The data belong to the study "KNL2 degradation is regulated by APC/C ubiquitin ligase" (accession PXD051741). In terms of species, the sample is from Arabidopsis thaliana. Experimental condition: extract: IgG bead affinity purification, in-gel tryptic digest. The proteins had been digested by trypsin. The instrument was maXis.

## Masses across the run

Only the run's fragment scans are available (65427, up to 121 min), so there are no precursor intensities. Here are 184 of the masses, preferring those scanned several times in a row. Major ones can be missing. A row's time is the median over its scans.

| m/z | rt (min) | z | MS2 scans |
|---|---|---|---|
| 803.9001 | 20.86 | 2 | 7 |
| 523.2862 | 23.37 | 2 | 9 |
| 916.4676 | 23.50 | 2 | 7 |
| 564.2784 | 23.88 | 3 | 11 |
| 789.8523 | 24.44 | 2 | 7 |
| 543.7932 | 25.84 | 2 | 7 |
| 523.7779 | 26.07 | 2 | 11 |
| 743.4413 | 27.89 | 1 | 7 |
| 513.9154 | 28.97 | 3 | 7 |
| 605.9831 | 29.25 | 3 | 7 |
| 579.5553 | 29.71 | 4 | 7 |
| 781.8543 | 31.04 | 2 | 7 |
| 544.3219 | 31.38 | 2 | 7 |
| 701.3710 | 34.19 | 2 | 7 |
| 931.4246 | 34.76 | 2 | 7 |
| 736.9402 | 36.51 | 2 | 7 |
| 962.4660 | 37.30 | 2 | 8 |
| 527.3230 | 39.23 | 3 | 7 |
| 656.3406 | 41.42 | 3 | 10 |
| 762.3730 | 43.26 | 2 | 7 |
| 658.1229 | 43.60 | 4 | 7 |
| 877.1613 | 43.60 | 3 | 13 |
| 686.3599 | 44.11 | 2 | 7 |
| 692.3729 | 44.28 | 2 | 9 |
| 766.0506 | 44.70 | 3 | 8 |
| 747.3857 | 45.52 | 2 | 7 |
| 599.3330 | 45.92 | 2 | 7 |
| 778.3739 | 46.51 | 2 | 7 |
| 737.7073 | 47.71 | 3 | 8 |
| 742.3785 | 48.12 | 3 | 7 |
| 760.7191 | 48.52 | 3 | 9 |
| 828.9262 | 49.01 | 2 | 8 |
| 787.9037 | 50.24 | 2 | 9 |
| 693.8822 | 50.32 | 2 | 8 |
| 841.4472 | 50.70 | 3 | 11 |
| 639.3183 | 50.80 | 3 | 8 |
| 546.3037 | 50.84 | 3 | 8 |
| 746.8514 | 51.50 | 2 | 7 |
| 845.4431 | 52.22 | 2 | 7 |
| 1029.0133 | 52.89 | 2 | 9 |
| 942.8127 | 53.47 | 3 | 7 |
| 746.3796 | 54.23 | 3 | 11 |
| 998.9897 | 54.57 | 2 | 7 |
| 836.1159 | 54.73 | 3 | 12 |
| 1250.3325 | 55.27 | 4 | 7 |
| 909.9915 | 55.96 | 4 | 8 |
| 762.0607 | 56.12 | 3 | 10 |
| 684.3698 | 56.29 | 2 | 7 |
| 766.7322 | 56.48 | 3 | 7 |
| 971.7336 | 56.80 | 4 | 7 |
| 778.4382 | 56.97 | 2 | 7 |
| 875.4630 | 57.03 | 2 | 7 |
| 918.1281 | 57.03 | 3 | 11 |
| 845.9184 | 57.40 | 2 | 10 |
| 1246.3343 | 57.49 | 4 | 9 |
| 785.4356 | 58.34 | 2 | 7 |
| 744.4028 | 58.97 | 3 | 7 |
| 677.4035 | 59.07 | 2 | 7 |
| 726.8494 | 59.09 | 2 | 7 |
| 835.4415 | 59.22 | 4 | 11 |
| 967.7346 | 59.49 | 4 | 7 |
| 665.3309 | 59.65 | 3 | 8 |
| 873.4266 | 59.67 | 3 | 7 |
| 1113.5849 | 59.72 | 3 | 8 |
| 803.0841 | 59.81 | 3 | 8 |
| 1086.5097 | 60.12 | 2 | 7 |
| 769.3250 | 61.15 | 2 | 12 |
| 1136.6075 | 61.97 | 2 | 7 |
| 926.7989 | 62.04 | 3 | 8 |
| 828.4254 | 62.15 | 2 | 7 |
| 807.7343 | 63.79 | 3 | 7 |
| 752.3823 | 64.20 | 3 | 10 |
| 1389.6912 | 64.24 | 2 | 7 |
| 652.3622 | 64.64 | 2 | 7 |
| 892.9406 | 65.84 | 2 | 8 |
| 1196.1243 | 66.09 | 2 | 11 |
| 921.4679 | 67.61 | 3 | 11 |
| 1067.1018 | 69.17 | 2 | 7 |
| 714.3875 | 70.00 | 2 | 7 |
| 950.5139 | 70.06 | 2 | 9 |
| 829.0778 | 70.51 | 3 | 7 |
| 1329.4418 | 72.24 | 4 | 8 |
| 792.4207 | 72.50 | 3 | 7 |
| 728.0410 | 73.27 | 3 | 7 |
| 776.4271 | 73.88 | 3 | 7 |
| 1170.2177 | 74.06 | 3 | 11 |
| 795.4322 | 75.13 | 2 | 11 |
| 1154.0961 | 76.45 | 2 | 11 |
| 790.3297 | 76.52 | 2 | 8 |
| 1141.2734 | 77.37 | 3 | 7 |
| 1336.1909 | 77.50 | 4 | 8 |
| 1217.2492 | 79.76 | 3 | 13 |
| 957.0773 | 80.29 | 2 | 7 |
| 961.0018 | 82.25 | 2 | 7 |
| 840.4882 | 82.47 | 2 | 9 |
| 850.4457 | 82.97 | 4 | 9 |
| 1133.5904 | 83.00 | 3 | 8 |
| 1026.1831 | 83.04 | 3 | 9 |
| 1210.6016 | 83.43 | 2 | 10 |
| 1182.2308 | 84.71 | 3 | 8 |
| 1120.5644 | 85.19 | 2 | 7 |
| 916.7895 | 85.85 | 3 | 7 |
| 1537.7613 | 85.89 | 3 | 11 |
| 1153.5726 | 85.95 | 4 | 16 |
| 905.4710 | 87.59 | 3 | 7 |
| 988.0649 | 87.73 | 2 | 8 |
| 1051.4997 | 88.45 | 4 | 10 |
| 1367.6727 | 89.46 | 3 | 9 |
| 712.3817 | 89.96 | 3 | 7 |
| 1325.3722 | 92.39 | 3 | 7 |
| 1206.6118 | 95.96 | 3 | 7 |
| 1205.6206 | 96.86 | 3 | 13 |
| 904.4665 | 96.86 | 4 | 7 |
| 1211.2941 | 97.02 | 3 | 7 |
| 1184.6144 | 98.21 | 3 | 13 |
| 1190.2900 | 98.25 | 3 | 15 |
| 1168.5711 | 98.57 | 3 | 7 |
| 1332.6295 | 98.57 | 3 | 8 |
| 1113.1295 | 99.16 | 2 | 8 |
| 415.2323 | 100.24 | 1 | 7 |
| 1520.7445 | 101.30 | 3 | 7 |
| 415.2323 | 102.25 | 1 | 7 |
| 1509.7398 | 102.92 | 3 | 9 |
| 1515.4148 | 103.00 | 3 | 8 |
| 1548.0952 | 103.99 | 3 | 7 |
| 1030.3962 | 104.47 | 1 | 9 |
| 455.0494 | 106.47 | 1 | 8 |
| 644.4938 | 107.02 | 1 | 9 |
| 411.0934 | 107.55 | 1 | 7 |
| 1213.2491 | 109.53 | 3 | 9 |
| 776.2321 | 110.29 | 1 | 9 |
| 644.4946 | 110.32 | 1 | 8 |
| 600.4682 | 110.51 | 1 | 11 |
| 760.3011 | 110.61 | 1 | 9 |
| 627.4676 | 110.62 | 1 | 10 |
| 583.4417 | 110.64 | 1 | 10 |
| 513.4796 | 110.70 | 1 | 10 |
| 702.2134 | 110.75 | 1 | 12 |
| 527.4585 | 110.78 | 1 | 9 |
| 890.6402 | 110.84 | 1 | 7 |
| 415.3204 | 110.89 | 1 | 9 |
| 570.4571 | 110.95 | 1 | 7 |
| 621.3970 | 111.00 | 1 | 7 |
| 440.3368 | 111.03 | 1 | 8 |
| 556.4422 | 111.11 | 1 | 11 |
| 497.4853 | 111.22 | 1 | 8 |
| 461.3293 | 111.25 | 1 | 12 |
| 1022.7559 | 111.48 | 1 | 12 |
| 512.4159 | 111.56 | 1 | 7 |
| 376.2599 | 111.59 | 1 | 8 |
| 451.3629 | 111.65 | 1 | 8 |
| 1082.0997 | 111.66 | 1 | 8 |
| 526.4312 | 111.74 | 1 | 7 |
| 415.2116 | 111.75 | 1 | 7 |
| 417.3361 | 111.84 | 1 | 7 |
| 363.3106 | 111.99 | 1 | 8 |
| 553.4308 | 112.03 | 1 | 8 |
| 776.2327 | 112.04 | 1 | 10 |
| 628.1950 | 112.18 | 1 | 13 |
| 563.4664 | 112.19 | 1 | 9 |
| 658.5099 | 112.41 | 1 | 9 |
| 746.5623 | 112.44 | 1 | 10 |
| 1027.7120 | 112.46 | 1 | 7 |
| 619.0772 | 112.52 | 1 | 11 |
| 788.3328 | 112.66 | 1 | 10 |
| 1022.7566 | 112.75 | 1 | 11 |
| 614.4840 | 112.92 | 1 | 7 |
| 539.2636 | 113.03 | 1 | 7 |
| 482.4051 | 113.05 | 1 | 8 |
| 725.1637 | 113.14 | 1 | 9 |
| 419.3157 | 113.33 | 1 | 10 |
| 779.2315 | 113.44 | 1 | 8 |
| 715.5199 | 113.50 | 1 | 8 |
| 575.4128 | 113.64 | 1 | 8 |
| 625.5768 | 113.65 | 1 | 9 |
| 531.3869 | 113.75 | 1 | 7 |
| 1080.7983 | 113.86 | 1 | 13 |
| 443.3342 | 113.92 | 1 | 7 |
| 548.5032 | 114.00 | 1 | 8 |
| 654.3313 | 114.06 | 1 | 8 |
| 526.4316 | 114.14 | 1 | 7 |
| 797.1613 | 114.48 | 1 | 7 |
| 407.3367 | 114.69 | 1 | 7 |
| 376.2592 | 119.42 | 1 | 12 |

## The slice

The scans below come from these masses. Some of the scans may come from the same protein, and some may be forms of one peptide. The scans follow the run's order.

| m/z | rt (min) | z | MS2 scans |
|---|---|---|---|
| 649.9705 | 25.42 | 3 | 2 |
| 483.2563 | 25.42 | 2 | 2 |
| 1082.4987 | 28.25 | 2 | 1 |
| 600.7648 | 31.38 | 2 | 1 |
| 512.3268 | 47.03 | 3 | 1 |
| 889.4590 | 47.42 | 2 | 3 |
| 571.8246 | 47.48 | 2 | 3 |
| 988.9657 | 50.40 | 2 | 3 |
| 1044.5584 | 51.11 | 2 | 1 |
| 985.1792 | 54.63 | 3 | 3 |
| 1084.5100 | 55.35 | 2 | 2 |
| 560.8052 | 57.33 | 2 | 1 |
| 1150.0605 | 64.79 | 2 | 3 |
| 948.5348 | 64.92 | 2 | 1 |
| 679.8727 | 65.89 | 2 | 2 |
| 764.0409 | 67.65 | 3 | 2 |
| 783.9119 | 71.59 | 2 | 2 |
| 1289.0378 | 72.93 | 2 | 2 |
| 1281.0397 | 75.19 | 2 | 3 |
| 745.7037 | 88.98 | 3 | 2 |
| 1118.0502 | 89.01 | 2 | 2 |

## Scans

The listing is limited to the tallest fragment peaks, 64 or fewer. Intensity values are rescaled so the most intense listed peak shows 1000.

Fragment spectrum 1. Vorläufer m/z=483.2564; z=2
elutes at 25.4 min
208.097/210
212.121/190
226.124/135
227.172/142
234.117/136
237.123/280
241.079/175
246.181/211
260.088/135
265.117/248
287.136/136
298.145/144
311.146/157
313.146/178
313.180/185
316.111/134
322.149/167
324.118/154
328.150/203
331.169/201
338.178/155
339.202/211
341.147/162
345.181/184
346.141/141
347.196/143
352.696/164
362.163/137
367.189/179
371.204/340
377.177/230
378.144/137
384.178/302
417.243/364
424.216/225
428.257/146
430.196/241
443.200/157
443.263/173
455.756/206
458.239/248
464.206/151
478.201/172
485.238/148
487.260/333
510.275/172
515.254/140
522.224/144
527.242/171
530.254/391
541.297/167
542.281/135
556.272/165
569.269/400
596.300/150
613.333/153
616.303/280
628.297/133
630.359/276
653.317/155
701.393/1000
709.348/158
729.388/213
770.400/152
Best candidate: TYANVIER (85%)
Fragment assignments:
208.097/210 ?
212.121/190 ?
226.124/135 ?
227.172/142 ?
234.117/136 ?
237.123/280 a2
241.079/175 ?
246.181/211 ?
260.088/135 ?
265.117/248 b2
287.136/136 y2-NH3
298.145/144 ?
311.146/157 ?
313.146/178 ?
313.180/185 ?
316.111/134 ?
322.149/167 ?
324.118/154 ?
328.150/203 ?
331.169/201 ?
338.178/155 ?
339.202/211 ?
341.147/162 ?
345.181/184 ?
346.141/141 ?
347.196/143 ?
352.696/164 ?
362.163/137 ?
367.189/179 ?
371.204/340 ?
377.177/230 ?
378.144/137 ?
384.178/302 ?
417.243/364 y3
424.216/225 y7-NH3^2
428.257/146 ?
430.196/241 ?
443.200/157 ?
443.263/173 ?
455.756/206 ?
458.239/248 ?
464.206/151 ?
478.201/172 ?
485.238/148 ?
487.260/333 ?
510.275/172 ?
515.254/140 ?
522.224/144 ?
527.242/171 ?
530.254/391 ?
541.297/167 ?
542.281/135 ?
556.272/165 ?
569.269/400 ?
596.300/150 ?
613.333/153 y5-NH3
616.303/280 ?
628.297/133 ?
630.359/276 y5
653.317/155 ?
701.393/1000 y6
709.348/158 ?
729.388/213 ?
770.400/152 ?

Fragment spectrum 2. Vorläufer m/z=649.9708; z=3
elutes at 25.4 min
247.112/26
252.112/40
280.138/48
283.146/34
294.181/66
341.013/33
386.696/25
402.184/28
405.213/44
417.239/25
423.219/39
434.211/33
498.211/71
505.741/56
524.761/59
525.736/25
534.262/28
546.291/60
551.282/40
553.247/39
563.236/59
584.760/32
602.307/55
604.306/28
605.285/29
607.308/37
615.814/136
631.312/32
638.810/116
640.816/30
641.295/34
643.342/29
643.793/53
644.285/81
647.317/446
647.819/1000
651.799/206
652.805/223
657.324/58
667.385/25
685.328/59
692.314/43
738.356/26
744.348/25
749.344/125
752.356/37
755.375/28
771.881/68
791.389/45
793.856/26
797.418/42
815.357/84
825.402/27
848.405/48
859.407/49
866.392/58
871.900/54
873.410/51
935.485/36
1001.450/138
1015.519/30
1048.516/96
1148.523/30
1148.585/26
Best candidate: ETLEEQGM[Oxidation]KNPEEIER (90%)
Fragment assignments:
247.112/26 ?
252.112/40 ?
280.138/48 ?
283.146/34 ?
294.181/66 ?
341.013/33 ?
386.696/25 y6^2
402.184/28 ?
405.213/44 ?
417.239/25 y3
423.219/39 ?
434.211/33 ?
498.211/71 ?
505.741/56 ?
524.761/59 ?
525.736/25 ?
534.262/28 ?
546.291/60 y4
551.282/40 ?
553.247/39 ?
563.236/59 ?
584.760/32 ?
602.307/55 ?
604.306/28 ?
605.285/29 ?
607.308/37 ?
615.814/136 ?
631.312/32 ?
638.810/116 ?
640.816/30 ?
641.295/34 ?
643.342/29 ?
643.793/53 ?
644.285/81 prec-NH3^3
647.317/446 ?
647.819/1000 ?
651.799/206 ?
652.805/223 ?
657.324/58 y5-H2O
667.385/25 ?
685.328/59 ?
692.314/43 ?
738.356/26 y12^2
744.348/25 ?
749.344/125 ?
752.356/37 ?
755.375/28 ?
771.881/68 ?
791.389/45 ?
793.856/26 y13-H2O^2
797.418/42 ?
815.357/84 ?
825.402/27 ?
848.405/48 ?
859.407/49 y14^2
866.392/58 ?
871.900/54 ?
873.410/51 ?
935.485/36 ?
1001.450/138 ?
1015.519/30 ?
1048.516/96 ?
1148.523/30 ?
1148.585/26 ?

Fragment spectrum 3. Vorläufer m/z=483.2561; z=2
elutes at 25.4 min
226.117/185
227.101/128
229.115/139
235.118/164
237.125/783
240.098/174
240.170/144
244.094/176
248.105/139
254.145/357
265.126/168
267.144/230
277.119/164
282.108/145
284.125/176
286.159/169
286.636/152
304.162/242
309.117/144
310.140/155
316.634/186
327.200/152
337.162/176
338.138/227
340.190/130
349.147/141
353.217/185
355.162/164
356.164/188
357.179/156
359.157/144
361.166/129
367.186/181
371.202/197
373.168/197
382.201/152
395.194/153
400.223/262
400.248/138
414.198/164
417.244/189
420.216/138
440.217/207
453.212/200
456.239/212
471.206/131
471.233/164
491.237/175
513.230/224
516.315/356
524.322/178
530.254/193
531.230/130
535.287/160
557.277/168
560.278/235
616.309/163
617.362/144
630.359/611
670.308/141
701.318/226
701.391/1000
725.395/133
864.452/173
The same precursor as scan 1 and at about the same time. The peaks in common include scan 1's y3, y5 and y6.
Best candidate: TYANVIER (99%)
Fragment assignments:
226.117/185 ?
227.101/128 ?
229.115/139 ?
235.118/164 ?
237.125/783 a2
240.098/174 ?
240.170/144 ?
244.094/176 ?
248.105/139 ?
254.145/357 ?
265.126/168 ?
267.144/230 ?
277.119/164 ?
282.108/145 ?
284.125/176 ?
286.159/169 ?
286.636/152 ?
304.162/242 y2
309.117/144 ?
310.140/155 ?
316.634/186 ?
327.200/152 int(NVI)
337.162/176 ?
338.138/227 ?
340.190/130 ?
349.147/141 int(YAN)
353.217/185 ?
355.162/164 ?
356.164/188 ?
357.179/156 ?
359.157/144 ?
361.166/129 ?
367.186/181 ?
371.202/197 ?
373.168/197 ?
382.201/152 ?
395.194/153 ?
400.223/262 y3-NH3
400.248/138 ?
414.198/164 ?
417.244/189 y3
420.216/138 ?
440.217/207 ?
453.212/200 ?
456.239/212 ?
471.206/131 ?
471.233/164 ?
491.237/175 ?
513.230/224 ?
516.315/356 y4
524.322/178 ?
530.254/193 ?
531.230/130 ?
535.287/160 ?
557.277/168 ?
560.278/235 ?
616.309/163 ?
617.362/144 ?
630.359/611 y5
670.308/141 ?
701.318/226 ?
701.391/1000 y6
725.395/133 ?
864.452/173 y7

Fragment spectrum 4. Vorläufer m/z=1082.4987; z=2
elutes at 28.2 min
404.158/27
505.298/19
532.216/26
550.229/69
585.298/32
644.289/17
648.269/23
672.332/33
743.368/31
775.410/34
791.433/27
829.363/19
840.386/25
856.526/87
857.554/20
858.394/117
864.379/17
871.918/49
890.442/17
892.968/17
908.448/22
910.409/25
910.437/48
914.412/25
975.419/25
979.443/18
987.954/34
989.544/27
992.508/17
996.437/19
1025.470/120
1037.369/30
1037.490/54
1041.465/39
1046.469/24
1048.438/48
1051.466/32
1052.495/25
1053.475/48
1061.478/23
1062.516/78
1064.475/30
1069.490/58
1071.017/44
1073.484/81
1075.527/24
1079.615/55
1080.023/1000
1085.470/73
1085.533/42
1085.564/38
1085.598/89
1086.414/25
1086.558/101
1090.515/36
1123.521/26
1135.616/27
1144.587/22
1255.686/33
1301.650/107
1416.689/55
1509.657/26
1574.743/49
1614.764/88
Best candidate: GNSYQPAQEVNSNQSALNDK (60%)
Fragment assignments:
404.158/27 b4-H2O
505.298/19 ?
532.216/26 b5-H2O
550.229/69 b5
585.298/32 ?
644.289/17 ?
648.269/23 ?
672.332/33 ?
743.368/31 ?
775.410/34 ?
791.433/27 ?
829.363/19 b8-NH3
840.386/25 ?
856.526/87 ?
857.554/20 ?
858.394/117 ?
864.379/17 ?
871.918/49 y16^2
890.442/17 ?
892.968/17 ?
908.448/22 ?
910.409/25 ?
910.437/48 ?
914.412/25 ?
975.419/25 b9
979.443/18 ?
987.954/34 y18-H2O^2
989.544/27 ?
992.508/17 ?
996.437/19 ?
1025.470/120 ?
1037.369/30 ?
1037.490/54 ?
1041.465/39 ?
1046.469/24 ?
1048.438/48 ?
1051.466/32 ?
1052.495/25 ?
1053.475/48 ?
1061.478/23 ?
1062.516/78 ?
1064.475/30 ?
1069.490/58 ?
1071.017/44 ?
1073.484/81 prec-H2O^2
1075.527/24 ?
1079.615/55 ?
1080.023/1000 ?
1085.470/73 ?
1085.533/42 ?
1085.564/38 ?
1085.598/89 ?
1086.414/25 ?
1086.558/101 ?
1090.515/36 y10
1123.521/26 ?
1135.616/27 ?
1144.587/22 ?
1255.686/33 ?
1301.650/107 ?
1416.689/55 ?
1509.657/26 ?
1574.743/49 ?
1614.764/88 y15

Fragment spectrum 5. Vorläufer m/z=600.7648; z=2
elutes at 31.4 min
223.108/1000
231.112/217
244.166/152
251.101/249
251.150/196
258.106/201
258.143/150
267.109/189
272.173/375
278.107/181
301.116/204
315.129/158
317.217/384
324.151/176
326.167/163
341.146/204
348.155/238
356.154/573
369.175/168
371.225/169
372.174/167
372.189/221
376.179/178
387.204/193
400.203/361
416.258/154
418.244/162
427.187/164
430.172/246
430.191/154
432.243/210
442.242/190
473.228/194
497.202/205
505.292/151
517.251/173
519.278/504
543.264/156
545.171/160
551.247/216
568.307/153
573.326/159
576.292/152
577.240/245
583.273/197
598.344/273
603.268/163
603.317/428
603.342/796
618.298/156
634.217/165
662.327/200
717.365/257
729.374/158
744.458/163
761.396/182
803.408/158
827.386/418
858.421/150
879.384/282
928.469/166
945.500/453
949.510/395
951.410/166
Best candidate: SYADNMSDIGK (99%)
Fragment assignments:
223.108/1000 a2
231.112/217 ?
244.166/152 ?
251.101/249 b2
251.150/196 ?
258.106/201 ?
258.143/150 ?
267.109/189 ?
272.173/375 ?
278.107/181 ?
301.116/204 ?
315.129/158 ?
317.217/384 y3
324.151/176 ?
326.167/163 ?
341.146/204 ?
348.155/238 ?
356.154/573 ?
369.175/168 ?
371.225/169 ?
372.174/167 ?
372.189/221 ?
376.179/178 ?
387.204/193 ?
400.203/361 ?
416.258/154 ?
418.244/162 ?
427.187/164 ?
430.172/246 ?
430.191/154 ?
432.243/210 y4
442.242/190 ?
473.228/194 ?
497.202/205 ?
505.292/151 ?
517.251/173 ?
519.278/504 y5
543.264/156 ?
545.171/160 ?
551.247/216 ?
568.307/153 ?
573.326/159 ?
576.292/152 ?
577.240/245 ?
583.273/197 ?
598.344/273 ?
603.268/163 ?
603.317/428 ?
603.342/796 ?
618.298/156 ?
634.217/165 ?
662.327/200 ?
717.365/257 ?
729.374/158 ?
744.458/163 ?
761.396/182 ?
803.408/158 ?
827.386/418 ?
858.421/150 ?
879.384/282 y8
928.469/166 ?
945.500/453 ?
949.510/395 ?
951.410/166 ?

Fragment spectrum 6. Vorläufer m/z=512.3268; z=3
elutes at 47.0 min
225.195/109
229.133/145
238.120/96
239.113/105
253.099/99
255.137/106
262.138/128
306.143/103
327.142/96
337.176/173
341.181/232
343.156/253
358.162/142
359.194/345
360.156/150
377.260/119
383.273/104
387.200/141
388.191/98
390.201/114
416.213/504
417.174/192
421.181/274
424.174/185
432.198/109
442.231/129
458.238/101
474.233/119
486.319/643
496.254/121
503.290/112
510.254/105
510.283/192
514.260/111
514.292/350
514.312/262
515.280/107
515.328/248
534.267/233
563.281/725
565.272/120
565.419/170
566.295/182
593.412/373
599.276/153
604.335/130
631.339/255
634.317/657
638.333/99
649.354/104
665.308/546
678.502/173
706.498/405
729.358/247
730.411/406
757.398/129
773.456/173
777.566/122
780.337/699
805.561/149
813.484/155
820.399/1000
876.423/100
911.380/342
Best candidate: LLRPLLVVENLQK (90%)
Fragment assignments:
225.195/109 ?
229.133/145 ?
238.120/96 ?
239.113/105 ?
253.099/99 ?
255.137/106 ?
262.138/128 ?
306.143/103 ?
327.142/96 ?
337.176/173 ?
341.181/232 ?
343.156/253 ?
358.162/142 ?
359.194/345 ?
360.156/150 ?
377.260/119 ?
383.273/104 b3
387.200/141 ?
388.191/98 ?
390.201/114 ?
416.213/504 ?
417.174/192 ?
421.181/274 ?
424.174/185 ?
432.198/109 ?
442.231/129 ?
458.238/101 ?
474.233/119 ?
486.319/643 ?
496.254/121 ?
503.290/112 ?
510.254/105 ?
510.283/192 ?
514.260/111 ?
514.292/350 ?
514.312/262 ?
515.280/107 ?
515.328/248 ?
534.267/233 ?
563.281/725 ?
565.272/120 ?
565.419/170 a5
566.295/182 ?
593.412/373 b5
599.276/153 ?
604.335/130 ?
631.339/255 y5
634.317/657 ?
638.333/99 ?
649.354/104 ?
665.308/546 ?
678.502/173 a6
706.498/405 b6
729.358/247 ?
730.411/406 y6
757.398/129 ?
773.456/173 ?
777.566/122 a7
780.337/699 ?
805.561/149 b7
813.484/155 ?
820.399/1000 ?
876.423/100 ?
911.380/342 ?
Likely interfering peptide: SIWAFGPDK/2 at m/z 510.76, with y2 262.138, y3 359.194, b3 387.200, y4 416.213, b4 458.238, y5 563.281, y6 634.317, y7 820.399

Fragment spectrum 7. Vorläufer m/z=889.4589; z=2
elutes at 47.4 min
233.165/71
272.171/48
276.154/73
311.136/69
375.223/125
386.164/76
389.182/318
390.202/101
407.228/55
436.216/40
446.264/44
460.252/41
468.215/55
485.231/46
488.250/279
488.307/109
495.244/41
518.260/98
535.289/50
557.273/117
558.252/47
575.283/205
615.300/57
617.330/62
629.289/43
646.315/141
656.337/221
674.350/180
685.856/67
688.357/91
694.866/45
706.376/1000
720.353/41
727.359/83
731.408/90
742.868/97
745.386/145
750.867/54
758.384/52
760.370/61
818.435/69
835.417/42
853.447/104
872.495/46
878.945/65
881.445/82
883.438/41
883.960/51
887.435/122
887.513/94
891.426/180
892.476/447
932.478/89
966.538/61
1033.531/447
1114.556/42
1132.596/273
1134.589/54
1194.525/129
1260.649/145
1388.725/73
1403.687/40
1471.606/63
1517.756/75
Best candidate: FIEQQVTNSGWIVEK (99%)
Fragment assignments:
233.165/71 a2
272.171/48 ?
276.154/73 y2
311.136/69 ?
375.223/125 y3
386.164/76 int(EQQ)
389.182/318 ?
390.202/101 b3
407.228/55 ?
436.216/40 ?
446.264/44 ?
460.252/41 ?
468.215/55 ?
485.231/46 int(EQQV)
488.250/279 ?
488.307/109 y4
495.244/41 ?
518.260/98 b4
535.289/50 ?
557.273/117 ?
558.252/47 ?
575.283/205 ?
615.300/57 ?
617.330/62 ?
629.289/43 b5-NH3
646.315/141 b5
656.337/221 ?
674.350/180 ?
685.856/67 y12-H2O^2
688.357/91 ?
694.866/45 y12^2
706.376/1000 ?
720.353/41 ?
727.359/83 ?
731.408/90 y6
742.868/97 ?
745.386/145 b6
750.867/54 y13-NH3^2
758.384/52 ?
760.370/61 ?
818.435/69 y7
835.417/42 ?
853.447/104 ?
872.495/46 ?
878.945/65 ?
881.445/82 ?
883.438/41 ?
883.960/51 ?
887.435/122 ?
887.513/94 ?
891.426/180 ?
892.476/447 ?
932.478/89 y8
966.538/61 ?
1033.531/447 y9
1114.556/42 ?
1132.596/273 y10
1134.589/54 ?
1194.525/129 ?
1260.649/145 y11
1388.725/73 y12
1403.687/40 b12
1471.606/63 ?
1517.756/75 y13

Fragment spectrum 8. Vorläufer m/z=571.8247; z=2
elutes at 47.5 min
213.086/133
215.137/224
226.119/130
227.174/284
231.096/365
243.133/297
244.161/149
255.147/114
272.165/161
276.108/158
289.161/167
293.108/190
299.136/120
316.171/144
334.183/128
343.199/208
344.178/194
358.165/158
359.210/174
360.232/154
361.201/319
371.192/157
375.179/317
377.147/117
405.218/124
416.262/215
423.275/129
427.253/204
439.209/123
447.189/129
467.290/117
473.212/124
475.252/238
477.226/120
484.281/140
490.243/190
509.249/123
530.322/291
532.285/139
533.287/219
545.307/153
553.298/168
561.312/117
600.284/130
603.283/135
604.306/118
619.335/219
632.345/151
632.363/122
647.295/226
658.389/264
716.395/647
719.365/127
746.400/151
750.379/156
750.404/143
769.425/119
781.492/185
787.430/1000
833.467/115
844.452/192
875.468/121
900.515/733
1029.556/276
Best candidate: IELAGELLER (99%)
Fragment assignments:
213.086/133 ?
215.137/224 a2
226.119/130 ?
227.174/284 ?
231.096/365 ?
243.133/297 b2
244.161/149 ?
255.147/114 ?
272.165/161 ?
276.108/158 ?
289.161/167 ?
293.108/190 ?
299.136/120 ?
316.171/144 ?
334.183/128 ?
343.199/208 ?
344.178/194 ?
358.165/158 ?
359.210/174 ?
360.232/154 ?
361.201/319 ?
371.192/157 int(ELAG)
375.179/317 ?
377.147/117 ?
405.218/124 ?
416.262/215 ?
423.275/129 ?
427.253/204 b4
439.209/123 ?
447.189/129 ?
467.290/117 ?
473.212/124 ?
475.252/238 ?
477.226/120 ?
484.281/140 b5
490.243/190 ?
509.249/123 ?
530.322/291 y4
532.285/139 ?
533.287/219 ?
545.307/153 ?
553.298/168 ?
561.312/117 ?
600.284/130 ?
603.283/135 ?
604.306/118 ?
619.335/219 ?
632.345/151 ?
632.363/122 ?
647.295/226 ?
658.389/264 ?
716.395/647 y6
719.365/127 ?
746.400/151 ?
750.379/156 ?
750.404/143 ?
769.425/119 y7-H2O
781.492/185 ?
787.430/1000 y7
833.467/115 ?
844.452/192 ?
875.468/121 ?
900.515/733 y8
1029.556/276 y9

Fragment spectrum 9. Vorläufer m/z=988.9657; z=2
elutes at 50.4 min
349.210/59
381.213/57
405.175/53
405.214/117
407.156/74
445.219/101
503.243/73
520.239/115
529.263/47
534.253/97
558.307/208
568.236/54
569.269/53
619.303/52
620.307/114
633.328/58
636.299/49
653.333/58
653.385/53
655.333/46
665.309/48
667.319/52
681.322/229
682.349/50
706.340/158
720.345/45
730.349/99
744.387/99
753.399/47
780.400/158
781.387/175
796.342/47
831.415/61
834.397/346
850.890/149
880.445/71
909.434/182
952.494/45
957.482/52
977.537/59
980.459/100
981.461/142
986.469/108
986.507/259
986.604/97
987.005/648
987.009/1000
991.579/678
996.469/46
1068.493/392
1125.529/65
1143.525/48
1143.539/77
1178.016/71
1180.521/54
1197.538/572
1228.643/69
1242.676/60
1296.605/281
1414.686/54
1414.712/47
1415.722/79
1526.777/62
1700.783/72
Best candidate: LYQEFVESFQGDNATTK (99%)
Fragment assignments:
349.210/59 y3
381.213/57 ?
405.175/53 int(QEF)
405.214/117 b3
407.156/74 ?
445.219/101 ?
503.243/73 ?
520.239/115 ?
529.263/47 ?
534.253/97 b4
558.307/208 ?
568.236/54 int(YQEF)
569.269/53 ?
619.303/52 ?
620.307/114 ?
633.328/58 ?
636.299/49 ?
653.333/58 a5
653.385/53 ?
655.333/46 ?
665.309/48 ?
667.319/52 ?
681.322/229 b5
682.349/50 ?
706.340/158 y7
720.345/45 ?
730.349/99 ?
744.387/99 ?
753.399/47 ?
780.400/158 b6
781.387/175 ?
796.342/47 ?
831.415/61 ?
834.397/346 y8
850.890/149 y15^2
880.445/71 ?
909.434/182 b7
952.494/45 ?
957.482/52 ?
977.537/59 ?
980.459/100 prec-NH3^2
981.461/142 y9
986.469/108 ?
986.507/259 ?
986.604/97 ?
987.005/648 ?
987.009/1000 ?
991.579/678 ?
996.469/46 b8
1068.493/392 y10
1125.529/65 b9-H2O
1143.525/48 ?
1143.539/77 b9
1178.016/71 ?
1180.521/54 y11-NH3
1197.538/572 y11
1228.643/69 ?
1242.676/60 ?
1296.605/281 y12
1414.686/54 ?
1414.712/47 ?
1415.722/79 ?
1526.777/62 ?
1700.783/72 y15

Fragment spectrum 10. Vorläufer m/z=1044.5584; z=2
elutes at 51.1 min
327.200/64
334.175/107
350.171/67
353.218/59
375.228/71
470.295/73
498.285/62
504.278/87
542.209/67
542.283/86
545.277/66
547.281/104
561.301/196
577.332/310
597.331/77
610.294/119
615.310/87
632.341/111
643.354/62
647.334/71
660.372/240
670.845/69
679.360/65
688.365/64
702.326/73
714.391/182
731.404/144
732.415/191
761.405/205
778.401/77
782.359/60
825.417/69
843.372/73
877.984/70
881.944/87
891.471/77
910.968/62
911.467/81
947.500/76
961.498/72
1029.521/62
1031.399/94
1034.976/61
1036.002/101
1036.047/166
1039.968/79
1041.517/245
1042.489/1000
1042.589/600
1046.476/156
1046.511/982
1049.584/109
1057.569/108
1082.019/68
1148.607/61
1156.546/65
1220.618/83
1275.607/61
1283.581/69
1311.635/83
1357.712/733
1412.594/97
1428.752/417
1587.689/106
Best candidate: VYAVNIAPQEIQGQPFVSK (90%)
Fragment assignments:
327.200/64 ?
334.175/107 b3
350.171/67 ?
353.218/59 ?
375.228/71 ?
470.295/73 ?
498.285/62 ?
504.278/87 ?
542.209/67 ?
542.283/86 ?
545.277/66 ?
547.281/104 b5
561.301/196 ?
577.332/310 y5
597.331/77 ?
610.294/119 ?
615.310/87 ?
632.341/111 ?
643.354/62 b6-NH3
647.334/71 ?
660.372/240 b6
670.845/69 y12-NH3^2
679.360/65 y12^2
688.365/64 y6-NH3
702.326/73 ?
714.391/182 b7-NH3
731.404/144 b7
732.415/191 ?
761.405/205 ?
778.401/77 ?
782.359/60 ?
825.417/69 ?
843.372/73 ?
877.984/70 y16^2
881.944/87 ?
891.471/77 ?
910.968/62 ?
911.467/81 ?
947.500/76 ?
961.498/72 ?
1029.521/62 ?
1031.399/94 ?
1034.976/61 ?
1036.002/101 ?
1036.047/166 prec-NH3^2
1039.968/79 ?
1041.517/245 ?
1042.489/1000 ?
1042.589/600 ?
1046.476/156 ?
1046.511/982 ?
1049.584/109 ?
1057.569/108 ?
1082.019/68 ?
1148.607/61 ?
1156.546/65 ?
1220.618/83 ?
1275.607/61 ?
1283.581/69 ?
1311.635/83 ?
1357.712/733 y12
1412.594/97 ?
1428.752/417 y13
1587.689/106 ?

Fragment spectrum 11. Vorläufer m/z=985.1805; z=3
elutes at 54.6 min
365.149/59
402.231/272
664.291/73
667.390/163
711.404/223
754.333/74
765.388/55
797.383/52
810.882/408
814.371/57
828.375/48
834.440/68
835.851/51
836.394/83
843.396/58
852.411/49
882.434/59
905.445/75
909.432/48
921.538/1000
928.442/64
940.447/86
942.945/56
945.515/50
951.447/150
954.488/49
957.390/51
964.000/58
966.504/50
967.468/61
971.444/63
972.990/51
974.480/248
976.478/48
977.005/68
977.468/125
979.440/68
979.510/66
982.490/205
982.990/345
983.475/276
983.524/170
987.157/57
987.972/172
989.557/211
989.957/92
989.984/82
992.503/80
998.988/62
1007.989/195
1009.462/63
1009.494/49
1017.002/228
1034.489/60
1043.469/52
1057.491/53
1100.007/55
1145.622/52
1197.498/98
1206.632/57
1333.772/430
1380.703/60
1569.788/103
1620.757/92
Best candidate: NSYAEVEM[Oxidation]KEPVNLPTTIPIPQPELK (90%)
Fragment assignments:
365.149/59 b3
402.231/272 ?
664.291/73 b6
667.390/163 y12^2
711.404/223 y6
754.333/74 b13^2
765.388/55 ?
797.383/52 ?
810.882/408 b14^2
814.371/57 ?
828.375/48 ?
834.440/68 ?
835.851/51 ?
836.394/83 ?
843.396/58 ?
852.411/49 ?
882.434/59 ?
905.445/75 ?
909.432/48 ?
921.538/1000 y8
928.442/64 ?
940.447/86 ?
942.945/56 ?
945.515/50 ?
951.447/150 b17-H2O^2
954.488/49 ?
957.390/51 ?
964.000/58 ?
966.504/50 ?
967.468/61 ?
971.444/63 ?
972.990/51 ?
974.480/248 ?
976.478/48 ?
977.005/68 ?
977.468/125 ?
979.440/68 ?
979.510/66 prec-NH3^3
982.490/205 ?
982.990/345 ?
983.475/276 ?
983.524/170 ?
987.157/57 ?
987.972/172 ?
989.557/211 ?
989.957/92 ?
989.984/82 ?
992.503/80 ?
998.988/62 ?
1007.989/195 b18-H2O^2
1009.462/63 ?
1009.494/49 ?
1017.002/228 b18^2
1034.489/60 ?
1043.469/52 ?
1057.491/53 ?
1100.007/55 ?
1145.622/52 y20^2
1197.498/98 b10
1206.632/57 ?
1333.772/430 y12
1380.703/60 ?
1569.788/103 ?
1620.757/92 b14
Likely interfering peptide: IFTTQSSLTSADFGLPGTK/2 at m/z 986.01, with y4 402.231, y8 834.440, y10 992.503, y12 1206.632, y14 1380.703, b15 1569.788

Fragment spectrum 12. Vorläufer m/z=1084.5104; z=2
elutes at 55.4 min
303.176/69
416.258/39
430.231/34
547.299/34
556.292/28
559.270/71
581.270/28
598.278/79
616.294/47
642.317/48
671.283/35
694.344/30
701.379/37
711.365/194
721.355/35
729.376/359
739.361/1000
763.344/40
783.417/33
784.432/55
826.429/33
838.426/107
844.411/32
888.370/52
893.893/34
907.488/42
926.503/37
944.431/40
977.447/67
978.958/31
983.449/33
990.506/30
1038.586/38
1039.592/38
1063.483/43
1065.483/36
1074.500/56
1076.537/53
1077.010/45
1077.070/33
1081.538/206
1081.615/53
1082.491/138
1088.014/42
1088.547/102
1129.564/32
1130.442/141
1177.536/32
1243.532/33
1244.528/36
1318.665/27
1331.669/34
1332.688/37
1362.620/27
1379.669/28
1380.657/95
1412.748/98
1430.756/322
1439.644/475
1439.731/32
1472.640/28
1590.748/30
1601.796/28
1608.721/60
Best candidate: TLQSEGLPVLGDASESDYMR (90%)
Fragment assignments:
303.176/69 ?
416.258/39 ?
430.231/34 b4
547.299/34 ?
556.292/28 ?
559.270/71 b5
581.270/28 ?
598.278/79 b6-H2O
616.294/47 b6
642.317/48 ?
671.283/35 y5
694.344/30 ?
701.379/37 a7
711.365/194 b7-H2O
721.355/35 ?
729.376/359 b7
739.361/1000 ?
763.344/40 ?
783.417/33 ?
784.432/55 ?
826.429/33 b8
838.426/107 ?
844.411/32 ?
888.370/52 ?
893.893/34 ?
907.488/42 b9-H2O
926.503/37 ?
944.431/40 ?
977.447/67 y18^2
978.958/31 ?
983.449/33 ?
990.506/30 ?
1038.586/38 b10
1039.592/38 b10 M+1
1063.483/43 ?
1065.483/36 ?
1074.500/56 ?
1076.537/53 ?
1077.010/45 ?
1077.070/33 ?
1081.538/206 ?
1081.615/53 ?
1082.491/138 ?
1088.014/42 ?
1088.547/102 ?
1129.564/32 ?
1130.442/141 y10
1177.536/32 ?
1243.532/33 y11
1244.528/36 y11 M+1
1318.665/27 ?
1331.669/34 ?
1332.688/37 ?
1362.620/27 ?
1379.669/28 ?
1380.657/95 ?
1412.748/98 ?
1430.756/322 ?
1439.644/475 y13
1439.731/32 ?
1472.640/28 ?
1590.748/30 ?
1601.796/28 ?
1608.721/60 ?

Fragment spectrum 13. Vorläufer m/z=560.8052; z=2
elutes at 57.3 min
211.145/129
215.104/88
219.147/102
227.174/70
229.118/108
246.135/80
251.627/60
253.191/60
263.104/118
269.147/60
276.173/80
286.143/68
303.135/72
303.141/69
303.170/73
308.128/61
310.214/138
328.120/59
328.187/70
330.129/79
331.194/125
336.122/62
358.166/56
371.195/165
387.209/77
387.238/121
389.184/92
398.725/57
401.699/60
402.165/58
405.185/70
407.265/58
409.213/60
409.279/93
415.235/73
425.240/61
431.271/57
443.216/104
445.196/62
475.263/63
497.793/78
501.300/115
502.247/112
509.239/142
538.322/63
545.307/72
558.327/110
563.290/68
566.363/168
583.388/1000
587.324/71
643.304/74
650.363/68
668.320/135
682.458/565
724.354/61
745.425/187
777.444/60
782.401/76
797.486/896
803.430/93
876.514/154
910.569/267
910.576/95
Best candidate: FDIPFGISPK (90%)
Fragment assignments:
211.145/129 ?
215.104/88 ?
219.147/102 ?
227.174/70 ?
229.118/108 ?
246.135/80 ?
251.627/60 ?
253.191/60 ?
263.104/118 b2
269.147/60 ?
276.173/80 ?
286.143/68 ?
303.135/72 ?
303.141/69 ?
303.170/73 ?
308.128/61 ?
310.214/138 ?
328.120/59 ?
328.187/70 ?
330.129/79 ?
331.194/125 y3
336.122/62 ?
358.166/56 ?
371.195/165 ?
387.209/77 ?
387.238/121 ?
389.184/92 ?
398.725/57 ?
401.699/60 ?
402.165/58 ?
405.185/70 ?
407.265/58 ?
409.213/60 ?
409.279/93 ?
415.235/73 ?
425.240/61 ?
431.271/57 ?
443.216/104 ?
445.196/62 ?
475.263/63 ?
497.793/78 ?
501.300/115 y5
502.247/112 ?
509.239/142 ?
538.322/63 ?
545.307/72 ?
558.327/110 ?
563.290/68 ?
566.363/168 ?
583.388/1000 ?
587.324/71 ?
643.304/74 ?
650.363/68 ?
668.320/135 ?
682.458/565 ?
724.354/61 ?
745.425/187 y7
777.444/60 ?
782.401/76 ?
797.486/896 ?
803.430/93 ?
876.514/154 ?
910.569/267 ?
910.576/95 ?

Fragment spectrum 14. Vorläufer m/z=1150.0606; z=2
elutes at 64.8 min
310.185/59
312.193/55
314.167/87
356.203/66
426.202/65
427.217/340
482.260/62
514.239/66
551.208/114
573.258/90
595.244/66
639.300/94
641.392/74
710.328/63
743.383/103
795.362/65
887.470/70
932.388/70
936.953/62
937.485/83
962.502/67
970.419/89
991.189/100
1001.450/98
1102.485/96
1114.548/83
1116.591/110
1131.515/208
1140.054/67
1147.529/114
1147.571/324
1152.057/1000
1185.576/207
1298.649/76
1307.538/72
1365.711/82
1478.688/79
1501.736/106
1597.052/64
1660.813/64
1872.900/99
Best candidate: TPLDPDASGFIYSNPIETSFK (90%)
Fragment assignments:
310.185/59 ?
312.193/55 b3
314.167/87 ?
356.203/66 ?
426.202/65 ?
427.217/340 b4
482.260/62 y4
514.239/66 ?
551.208/114 ?
573.258/90 ?
595.244/66 ?
639.300/94 b6
641.392/74 ?
710.328/63 b7
743.383/103 ?
795.362/65 ?
887.470/70 ?
932.388/70 ?
936.953/62 y17^2
937.485/83 ?
962.502/67 ?
970.419/89 ?
991.189/100 ?
1001.450/98 b10
1102.485/96 ?
1114.548/83 b11
1116.591/110 ?
1131.515/208 ?
1140.054/67 ?
1147.529/114 ?
1147.571/324 ?
1152.057/1000 ?
1185.576/207 y10
1298.649/76 y11
1307.538/72 ?
1365.711/82 ?
1478.688/79 b14
1501.736/106 ?
1597.052/64 ?
1660.813/64 y15
1872.900/99 y17

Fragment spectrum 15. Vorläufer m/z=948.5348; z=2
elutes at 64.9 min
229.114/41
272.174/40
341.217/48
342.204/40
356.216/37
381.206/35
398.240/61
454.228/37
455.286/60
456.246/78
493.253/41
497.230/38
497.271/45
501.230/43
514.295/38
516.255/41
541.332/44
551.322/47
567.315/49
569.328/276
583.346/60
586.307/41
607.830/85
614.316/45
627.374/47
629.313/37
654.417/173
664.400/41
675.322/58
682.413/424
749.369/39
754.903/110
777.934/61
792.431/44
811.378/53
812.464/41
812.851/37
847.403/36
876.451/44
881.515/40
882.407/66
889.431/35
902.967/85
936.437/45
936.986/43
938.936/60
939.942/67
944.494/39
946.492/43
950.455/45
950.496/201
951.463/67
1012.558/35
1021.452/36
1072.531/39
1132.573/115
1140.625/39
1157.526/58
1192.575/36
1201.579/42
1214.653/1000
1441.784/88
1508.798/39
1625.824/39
Best candidate: VIELGGIPTIGDC[Carbamidomethyl]AVILR (60%)
Fragment assignments:
229.114/41 ?
272.174/40 ?
341.217/48 int(LGGI)
342.204/40 b3
356.216/37 int(IEL)
381.206/35 ?
398.240/61 ?
454.228/37 ?
455.286/60 b4
456.246/78 ?
493.253/41 ?
497.230/38 ?
497.271/45 ?
501.230/43 ?
514.295/38 ?
516.255/41 ?
541.332/44 a6
551.322/47 b6-H2O
567.315/49 ?
569.328/276 b6
583.346/60 ?
586.307/41 ?
607.830/85 y11^2
614.316/45 ?
627.374/47 ?
629.313/37 ?
654.417/173 a7
664.400/41 b7-H2O
675.322/58 ?
682.413/424 b7
749.369/39 ?
754.903/110 ?
777.934/61 y15^2
792.431/44 ?
811.378/53 ?
812.464/41 ?
812.851/37 ?
847.403/36 ?
876.451/44 ?
881.515/40 ?
882.407/66 ?
889.431/35 ?
902.967/85 ?
936.437/45 ?
936.986/43 ?
938.936/60 ?
939.942/67 ?
944.494/39 ?
946.492/43 ?
950.455/45 ?
950.496/201 ?
951.463/67 ?
1012.558/35 ?
1021.452/36 ?
1072.531/39 ?
1132.573/115 ?
1140.625/39 ?
1157.526/58 ?
1192.575/36 ?
1201.579/42 ?
1214.653/1000 y11
1441.784/88 y14
1508.798/39 ?
1625.824/39 ?

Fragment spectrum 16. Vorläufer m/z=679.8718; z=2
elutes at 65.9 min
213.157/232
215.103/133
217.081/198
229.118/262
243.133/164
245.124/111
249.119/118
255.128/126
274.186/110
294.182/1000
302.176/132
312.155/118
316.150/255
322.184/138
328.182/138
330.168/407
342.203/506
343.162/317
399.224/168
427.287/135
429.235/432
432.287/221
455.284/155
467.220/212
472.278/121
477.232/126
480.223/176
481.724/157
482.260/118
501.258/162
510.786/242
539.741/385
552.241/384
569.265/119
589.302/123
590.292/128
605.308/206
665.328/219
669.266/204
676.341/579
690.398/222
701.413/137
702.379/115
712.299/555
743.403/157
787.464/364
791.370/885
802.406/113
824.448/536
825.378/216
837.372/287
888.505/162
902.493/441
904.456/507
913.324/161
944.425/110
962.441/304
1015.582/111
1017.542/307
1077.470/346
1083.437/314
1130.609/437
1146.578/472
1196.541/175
Best candidate: IVELIDALDAMR (99%)
Fragment assignments:
213.157/232 b2
215.103/133 ?
217.081/198 ?
229.118/262 ?
243.133/164 ?
245.124/111 ?
249.119/118 ?
255.128/126 ?
274.186/110 ?
294.182/1000 ?
302.176/132 ?
312.155/118 ?
316.150/255 ?
322.184/138 ?
328.182/138 ?
330.168/407 y6-NH3^2
342.203/506 b3
343.162/317 ?
399.224/168 ?
427.287/135 ?
429.235/432 ?
432.287/221 ?
455.284/155 b4
467.220/212 ?
472.278/121 ?
477.232/126 ?
480.223/176 ?
481.724/157 ?
482.260/118 ?
501.258/162 ?
510.786/242 ?
539.741/385 ?
552.241/384 ?
569.265/119 ?
589.302/123 ?
590.292/128 ?
605.308/206 y5
665.328/219 ?
669.266/204 ?
676.341/579 y6
690.398/222 ?
701.413/137 ?
702.379/115 ?
712.299/555 ?
743.403/157 ?
787.464/364 ?
791.370/885 y7
802.406/113 ?
824.448/536 ?
825.378/216 ?
837.372/287 ?
888.505/162 ?
902.493/441 ?
904.456/507 y8
913.324/161 ?
944.425/110 ?
962.441/304 ?
1015.582/111 ?
1017.542/307 y9
1077.470/346 ?
1083.437/314 ?
1130.609/437 ?
1146.578/472 y10
1196.541/175 ?

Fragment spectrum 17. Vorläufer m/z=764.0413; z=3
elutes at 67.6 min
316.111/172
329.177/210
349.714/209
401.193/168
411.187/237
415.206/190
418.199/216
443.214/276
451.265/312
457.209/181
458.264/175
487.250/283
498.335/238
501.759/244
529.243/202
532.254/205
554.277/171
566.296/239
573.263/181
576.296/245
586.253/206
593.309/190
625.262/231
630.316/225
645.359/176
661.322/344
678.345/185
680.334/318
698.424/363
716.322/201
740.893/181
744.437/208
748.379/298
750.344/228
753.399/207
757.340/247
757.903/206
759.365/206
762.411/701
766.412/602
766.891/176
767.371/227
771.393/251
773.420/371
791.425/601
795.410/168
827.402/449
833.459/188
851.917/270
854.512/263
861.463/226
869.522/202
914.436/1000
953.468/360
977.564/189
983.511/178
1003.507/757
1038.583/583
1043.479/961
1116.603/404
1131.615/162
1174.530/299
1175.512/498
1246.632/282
Best candidate: TKFEATLPDIMESFNDLYR (99%)
Fragment assignments:
316.111/172 ?
329.177/210 ?
349.714/209 ?
401.193/168 ?
411.187/237 ?
415.206/190 ?
418.199/216 ?
443.214/276 ?
451.265/312 y3
457.209/181 int(PDIM)
458.264/175 ?
487.250/283 ?
498.335/238 ?
501.759/244 ?
529.243/202 ?
532.254/205 ?
554.277/171 ?
566.296/239 y4
573.263/181 ?
576.296/245 ?
586.253/206 int(PDIME)
593.309/190 ?
625.262/231 ?
630.316/225 ?
645.359/176 ?
661.322/344 b6-NH3
678.345/185 b6
680.334/318 y5
698.424/363 ?
716.322/201 ?
740.893/181 ?
744.437/208 ?
748.379/298 ?
750.344/228 y12^2
753.399/207 ?
757.340/247 ?
757.903/206 ?
759.365/206 ?
762.411/701 ?
766.412/602 ?
766.891/176 ?
767.371/227 ?
771.393/251 ?
773.420/371 b7-H2O
791.425/601 b7
795.410/168 ?
827.402/449 y6
833.459/188 ?
851.917/270 ?
854.512/263 ?
861.463/226 ?
869.522/202 ?
914.436/1000 y7
953.468/360 ?
977.564/189 ?
983.511/178 ?
1003.507/757 b9
1038.583/583 ?
1043.479/961 y8
1116.603/404 ?
1131.615/162 ?
1174.530/299 ?
1175.512/498 ?
1246.632/282 ?

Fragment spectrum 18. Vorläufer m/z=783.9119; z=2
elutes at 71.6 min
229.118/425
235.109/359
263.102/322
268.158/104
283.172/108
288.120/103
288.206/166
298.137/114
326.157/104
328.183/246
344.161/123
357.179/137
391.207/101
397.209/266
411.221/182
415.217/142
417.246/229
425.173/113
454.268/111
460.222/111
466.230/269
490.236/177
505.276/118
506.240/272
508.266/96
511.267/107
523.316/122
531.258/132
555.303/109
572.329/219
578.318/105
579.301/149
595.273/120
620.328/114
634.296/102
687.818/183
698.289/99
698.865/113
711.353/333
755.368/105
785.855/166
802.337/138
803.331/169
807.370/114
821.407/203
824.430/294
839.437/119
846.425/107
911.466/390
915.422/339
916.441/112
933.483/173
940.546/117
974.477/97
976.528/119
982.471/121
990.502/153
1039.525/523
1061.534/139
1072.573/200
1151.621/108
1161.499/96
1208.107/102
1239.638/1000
Best candidate: DLVSIQSIMYEIR (99%)
Fragment assignments:
229.118/425 b2
235.109/359 ?
263.102/322 ?
268.158/104 ?
283.172/108 ?
288.120/103 ?
288.206/166 y2
298.137/114 ?
326.157/104 ?
328.183/246 b3
344.161/123 ?
357.179/137 ?
391.207/101 ?
397.209/266 b4-H2O
411.221/182 ?
415.217/142 b4
417.246/229 y3
425.173/113 ?
454.268/111 ?
460.222/111 int(QSIM)
466.230/269 ?
490.236/177 ?
505.276/118 ?
506.240/272 ?
508.266/96 ?
511.267/107 y8-H2O^2
523.316/122 ?
531.258/132 ?
555.303/109 ?
572.329/219 ?
578.318/105 ?
579.301/149 ?
595.273/120 ?
620.328/114 y10^2
634.296/102 ?
687.818/183 ?
698.289/99 ?
698.865/113 ?
711.353/333 y5
755.368/105 ?
785.855/166 ?
802.337/138 ?
803.331/169 ?
807.370/114 ?
821.407/203 ?
824.430/294 y6
839.437/119 b8-NH3
846.425/107 ?
911.466/390 y7
915.422/339 ?
916.441/112 ?
933.483/173 ?
940.546/117 ?
974.477/97 ?
976.528/119 ?
982.471/121 ?
990.502/153 ?
1039.525/523 y8
1061.534/139 ?
1072.573/200 ?
1151.621/108 ?
1161.499/96 ?
1208.107/102 ?
1239.638/1000 y10

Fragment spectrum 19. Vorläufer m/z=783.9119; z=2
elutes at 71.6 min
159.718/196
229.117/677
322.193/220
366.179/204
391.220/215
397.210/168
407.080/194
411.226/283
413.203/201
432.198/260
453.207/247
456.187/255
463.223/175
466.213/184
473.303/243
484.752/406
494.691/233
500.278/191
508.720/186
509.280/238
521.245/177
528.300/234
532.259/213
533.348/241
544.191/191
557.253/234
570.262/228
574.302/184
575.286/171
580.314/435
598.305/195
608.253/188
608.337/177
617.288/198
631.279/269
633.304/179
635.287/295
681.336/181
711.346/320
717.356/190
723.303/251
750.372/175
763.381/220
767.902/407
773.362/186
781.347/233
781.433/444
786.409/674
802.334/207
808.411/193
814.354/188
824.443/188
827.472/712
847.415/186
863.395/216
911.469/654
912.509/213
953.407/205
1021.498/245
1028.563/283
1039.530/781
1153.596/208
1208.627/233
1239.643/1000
Same precursor as scan 18 and at about the same time. Recurring here: that scan's b2, y5, y6, y7, y8 and y10.
Best candidate: DLVSIQSIMYEIR (99%)
Fragment assignments:
159.718/196 ?
229.117/677 b2
322.193/220 ?
366.179/204 ?
391.220/215 ?
397.210/168 b4-H2O
407.080/194 ?
411.226/283 ?
413.203/201 ?
432.198/260 ?
453.207/247 ?
456.187/255 ?
463.223/175 ?
466.213/184 ?
473.303/243 ?
484.752/406 ?
494.691/233 ?
500.278/191 ?
508.720/186 ?
509.280/238 ?
521.245/177 ?
528.300/234 b5
532.259/213 ?
533.348/241 ?
544.191/191 ?
557.253/234 ?
570.262/228 ?
574.302/184 ?
575.286/171 ?
580.314/435 y4
598.305/195 ?
608.253/188 ?
608.337/177 ?
617.288/198 ?
631.279/269 ?
633.304/179 ?
635.287/295 ?
681.336/181 ?
711.346/320 y5
717.356/190 ?
723.303/251 ?
750.372/175 ?
763.381/220 ?
767.902/407 ?
773.362/186 ?
781.347/233 ?
781.433/444 ?
786.409/674 ?
802.334/207 ?
808.411/193 ?
814.354/188 ?
824.443/188 y6
827.472/712 ?
847.415/186 ?
863.395/216 ?
911.469/654 y7
912.509/213 ?
953.407/205 ?
1021.498/245 y8-H2O
1028.563/283 ?
1039.530/781 y8
1153.596/208 ?
1208.627/233 ?
1239.643/1000 y10

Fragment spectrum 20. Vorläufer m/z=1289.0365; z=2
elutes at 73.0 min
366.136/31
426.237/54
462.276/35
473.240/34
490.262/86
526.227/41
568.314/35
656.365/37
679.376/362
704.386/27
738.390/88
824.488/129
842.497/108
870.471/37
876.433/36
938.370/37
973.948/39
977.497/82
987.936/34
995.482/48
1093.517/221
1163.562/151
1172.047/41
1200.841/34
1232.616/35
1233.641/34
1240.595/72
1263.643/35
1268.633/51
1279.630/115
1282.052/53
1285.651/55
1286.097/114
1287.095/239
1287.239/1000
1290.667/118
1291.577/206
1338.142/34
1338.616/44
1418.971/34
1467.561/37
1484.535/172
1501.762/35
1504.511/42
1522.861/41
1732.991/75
Best candidate: M[Oxidation]TLEDDADEDWFPEEPFEAFK (60%)
Fragment assignments:
366.136/31 ?
426.237/54 ?
462.276/35 ?
473.240/34 ?
490.262/86 ?
526.227/41 ?
568.314/35 ?
656.365/37 ?
679.376/362 ?
704.386/27 ?
738.390/88 y6
824.488/129 ?
842.497/108 ?
870.471/37 ?
876.433/36 ?
938.370/37 ?
973.948/39 ?
977.497/82 ?
987.936/34 ?
995.482/48 ?
1093.517/221 y9
1163.562/151 ?
1172.047/41 ?
1200.841/34 ?
1232.616/35 ?
1233.641/34 ?
1240.595/72 y10
1263.643/35 ?
1268.633/51 ?
1279.630/115 ?
1282.052/53 ?
1285.651/55 ?
1286.097/114 ?
1287.095/239 ?
1287.239/1000 ?
1290.667/118 ?
1291.577/206 ?
1338.142/34 ?
1338.616/44 ?
1418.971/34 ?
1467.561/37 ?
1484.535/172 b12
1501.762/35 ?
1504.511/42 ?
1522.861/41 ?
1732.991/75 ?

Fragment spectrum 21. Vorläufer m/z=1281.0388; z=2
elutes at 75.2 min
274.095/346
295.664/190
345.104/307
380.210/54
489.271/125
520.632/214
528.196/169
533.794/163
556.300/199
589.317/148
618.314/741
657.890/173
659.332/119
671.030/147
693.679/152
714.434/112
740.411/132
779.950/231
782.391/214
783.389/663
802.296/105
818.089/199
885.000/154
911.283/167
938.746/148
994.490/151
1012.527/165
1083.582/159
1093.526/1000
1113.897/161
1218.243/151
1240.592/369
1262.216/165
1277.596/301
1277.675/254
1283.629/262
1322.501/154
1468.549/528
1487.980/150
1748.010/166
Best candidate: MTLEDDADEDWFPEEPFEAFK (60%)
Fragment assignments:
274.095/346 ?
295.664/190 ?
345.104/307 ?
380.210/54 ?
489.271/125 ?
520.632/214 ?
528.196/169 ?
533.794/163 ?
556.300/199 ?
589.317/148 ?
618.314/741 ?
657.890/173 ?
659.332/119 ?
671.030/147 ?
693.679/152 ?
714.434/112 ?
740.411/132 ?
779.950/231 ?
782.391/214 ?
783.389/663 ?
802.296/105 ?
818.089/199 ?
885.000/154 ?
911.283/167 ?
938.746/148 ?
994.490/151 ?
1012.527/165 ?
1083.582/159 ?
1093.526/1000 y9
1113.897/161 ?
1218.243/151 ?
1240.592/369 y10
1262.216/165 ?
1277.596/301 ?
1277.675/254 ?
1283.629/262 ?
1322.501/154 ?
1468.549/528 b12
1487.980/150 ?
1748.010/166 ?

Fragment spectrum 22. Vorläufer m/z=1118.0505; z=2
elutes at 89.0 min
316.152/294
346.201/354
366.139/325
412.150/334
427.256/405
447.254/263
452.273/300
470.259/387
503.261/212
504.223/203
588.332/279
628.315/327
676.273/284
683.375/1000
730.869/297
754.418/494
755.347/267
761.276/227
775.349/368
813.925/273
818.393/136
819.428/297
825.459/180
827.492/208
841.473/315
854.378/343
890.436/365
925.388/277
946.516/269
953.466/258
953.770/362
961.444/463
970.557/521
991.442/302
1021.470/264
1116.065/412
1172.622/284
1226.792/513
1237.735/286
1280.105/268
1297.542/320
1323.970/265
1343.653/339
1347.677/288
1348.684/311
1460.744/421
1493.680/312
Best candidate: DTSGVSEVIYDMIAAGLSPGPR (90%)
Fragment assignments:
316.152/294 ?
346.201/354 ?
366.139/325 ?
412.150/334 ?
427.256/405 ?
447.254/263 ?
452.273/300 ?
470.259/387 ?
503.261/212 ?
504.223/203 ?
588.332/279 ?
628.315/327 ?
676.273/284 b7
683.375/1000 y7
730.869/297 y14^2
754.418/494 y8
755.347/267 ?
761.276/227 ?
775.349/368 b8
813.925/273 ?
818.393/136 ?
819.428/297 ?
825.459/180 y9
827.492/208 ?
841.473/315 ?
854.378/343 ?
890.436/365 ?
925.388/277 ?
946.516/269 ?
953.466/258 ?
953.770/362 ?
961.444/463 ?
970.557/521 ?
991.442/302 ?
1021.470/264 ?
1116.065/412 ?
1172.622/284 ?
1226.792/513 ?
1237.735/286 ?
1280.105/268 ?
1297.542/320 b12
1323.970/265 ?
1343.653/339 ?
1347.677/288 y13
1348.684/311 y13 M+1
1460.744/421 y14
1493.680/312 ?

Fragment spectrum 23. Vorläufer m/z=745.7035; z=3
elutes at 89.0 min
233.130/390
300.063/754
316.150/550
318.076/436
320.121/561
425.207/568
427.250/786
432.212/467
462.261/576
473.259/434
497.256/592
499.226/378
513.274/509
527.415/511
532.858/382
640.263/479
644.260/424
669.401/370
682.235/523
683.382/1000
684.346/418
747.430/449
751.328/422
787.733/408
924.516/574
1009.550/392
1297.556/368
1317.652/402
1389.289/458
Best candidate: DTSGVSEVIYDMIAAGLSPGPR (60%)
Fragment assignments:
233.130/390 ?
300.063/754 ?
316.150/550 ?
318.076/436 ?
320.121/561 ?
425.207/568 ?
427.250/786 ?
432.212/467 ?
462.261/576 ?
473.259/434 ?
497.256/592 ?
499.226/378 ?
513.274/509 y5
527.415/511 ?
532.858/382 ?
640.263/479 ?
644.260/424 ?
669.401/370 ?
682.235/523 ?
683.382/1000 y7
684.346/418 ?
747.430/449 ?
751.328/422 ?
787.733/408 ?
924.516/574 ?
1009.550/392 ?
1297.556/368 b12
1317.652/402 ?
1389.289/458 ?

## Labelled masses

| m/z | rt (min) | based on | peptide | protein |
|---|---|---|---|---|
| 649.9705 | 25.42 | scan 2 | ETLEEQGM[Oxidation]KNPEEIER | RRC1 |
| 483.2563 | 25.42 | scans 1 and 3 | TYANVIER | NRPD2 (or a close relative) |
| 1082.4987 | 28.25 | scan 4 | GNSYQPAQEVNSNQSALNDK (uncertain) | F15G16.80, if the peptide is right |
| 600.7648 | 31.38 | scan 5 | SYADNMSDIGK | RRC1 |
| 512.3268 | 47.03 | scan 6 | LLRPLLVVENLQK | NRPD2 |
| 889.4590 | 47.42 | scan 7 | FIEQQVTNSGWIVEK | TIF3K1 |
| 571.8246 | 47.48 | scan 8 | IELAGELLER | NRPD2 (or a close relative) |
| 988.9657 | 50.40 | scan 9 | LYQEFVESFQGDNATTK | RRC1 |
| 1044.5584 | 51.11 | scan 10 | VYAVNIAPQEIQGQPFVSK | F15G16.80 |
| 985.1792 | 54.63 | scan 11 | NSYAEVEM[Oxidation]KEPVNLPTTIPIPQPELK | RRC1 |
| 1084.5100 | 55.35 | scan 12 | TLQSEGLPVLGDASESDYMR | T6K12.12 |
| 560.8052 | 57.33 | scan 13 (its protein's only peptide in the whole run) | FDIPFGISPK | hypothetical protein (A0A7G2FDL1) (rests on one peptide) |
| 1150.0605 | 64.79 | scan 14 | TPLDPDASGFIYSNPIETSFK | T6K12.12 |
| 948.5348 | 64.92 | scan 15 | VIELGGIPTIGDC[Carbamidomethyl]AVILR (uncertain) | T6K12.12, if the peptide is right |
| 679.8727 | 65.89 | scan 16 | IVELIDALDAMR | T6K12.12 |
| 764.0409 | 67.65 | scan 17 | TKFEATLPDIMESFNDLYR | RRC1 |
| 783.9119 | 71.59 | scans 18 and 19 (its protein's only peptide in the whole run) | DLVSIQSIMYEIR | VPS52 (rests on one peptide) |
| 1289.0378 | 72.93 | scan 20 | M[Oxidation]TLEDDADEDWFPEEPFEAFK (uncertain) | T6K12.12, if the peptide is right |
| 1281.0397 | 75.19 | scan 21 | MTLEDDADEDWFPEEPFEAFK (uncertain) | T6K12.12, if the peptide is right |
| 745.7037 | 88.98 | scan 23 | DTSGVSEVIYDMIAAGLSPGPR (uncertain) | T6K12.12, if the peptide is right |
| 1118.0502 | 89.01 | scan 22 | DTSGVSEVIYDMIAAGLSPGPR | T6K12.12 |

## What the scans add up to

- Scans 1, 3, 6 and 8: 3 peptides of DNA-directed RNA polymerases IV and V subunit 2 (NRPD2, Q9LK40). These scans cover residues 400-409, 627-639 and 1113-1120 of its 1172 residues. 2 of the peptides could also come from a close relative.
- Scans 2, 5, 9, 11 and 17: 5 peptides of Protein RRC1 (RRC1, Q9C5J3). These scans cover residues 34-50, 520-538, 603-613, 701-726 and 811-826 of its 946 residues.
- Scans 12, 14, 16 and 22: 4 peptides of T6K12.12 protein (T6K12.12, Q9M8Y2). These scans cover residues 88-109, 384-395, 459-479 and 496-515 of its 913 residues. Scans 15, 20, 21 and 23 may belong here too.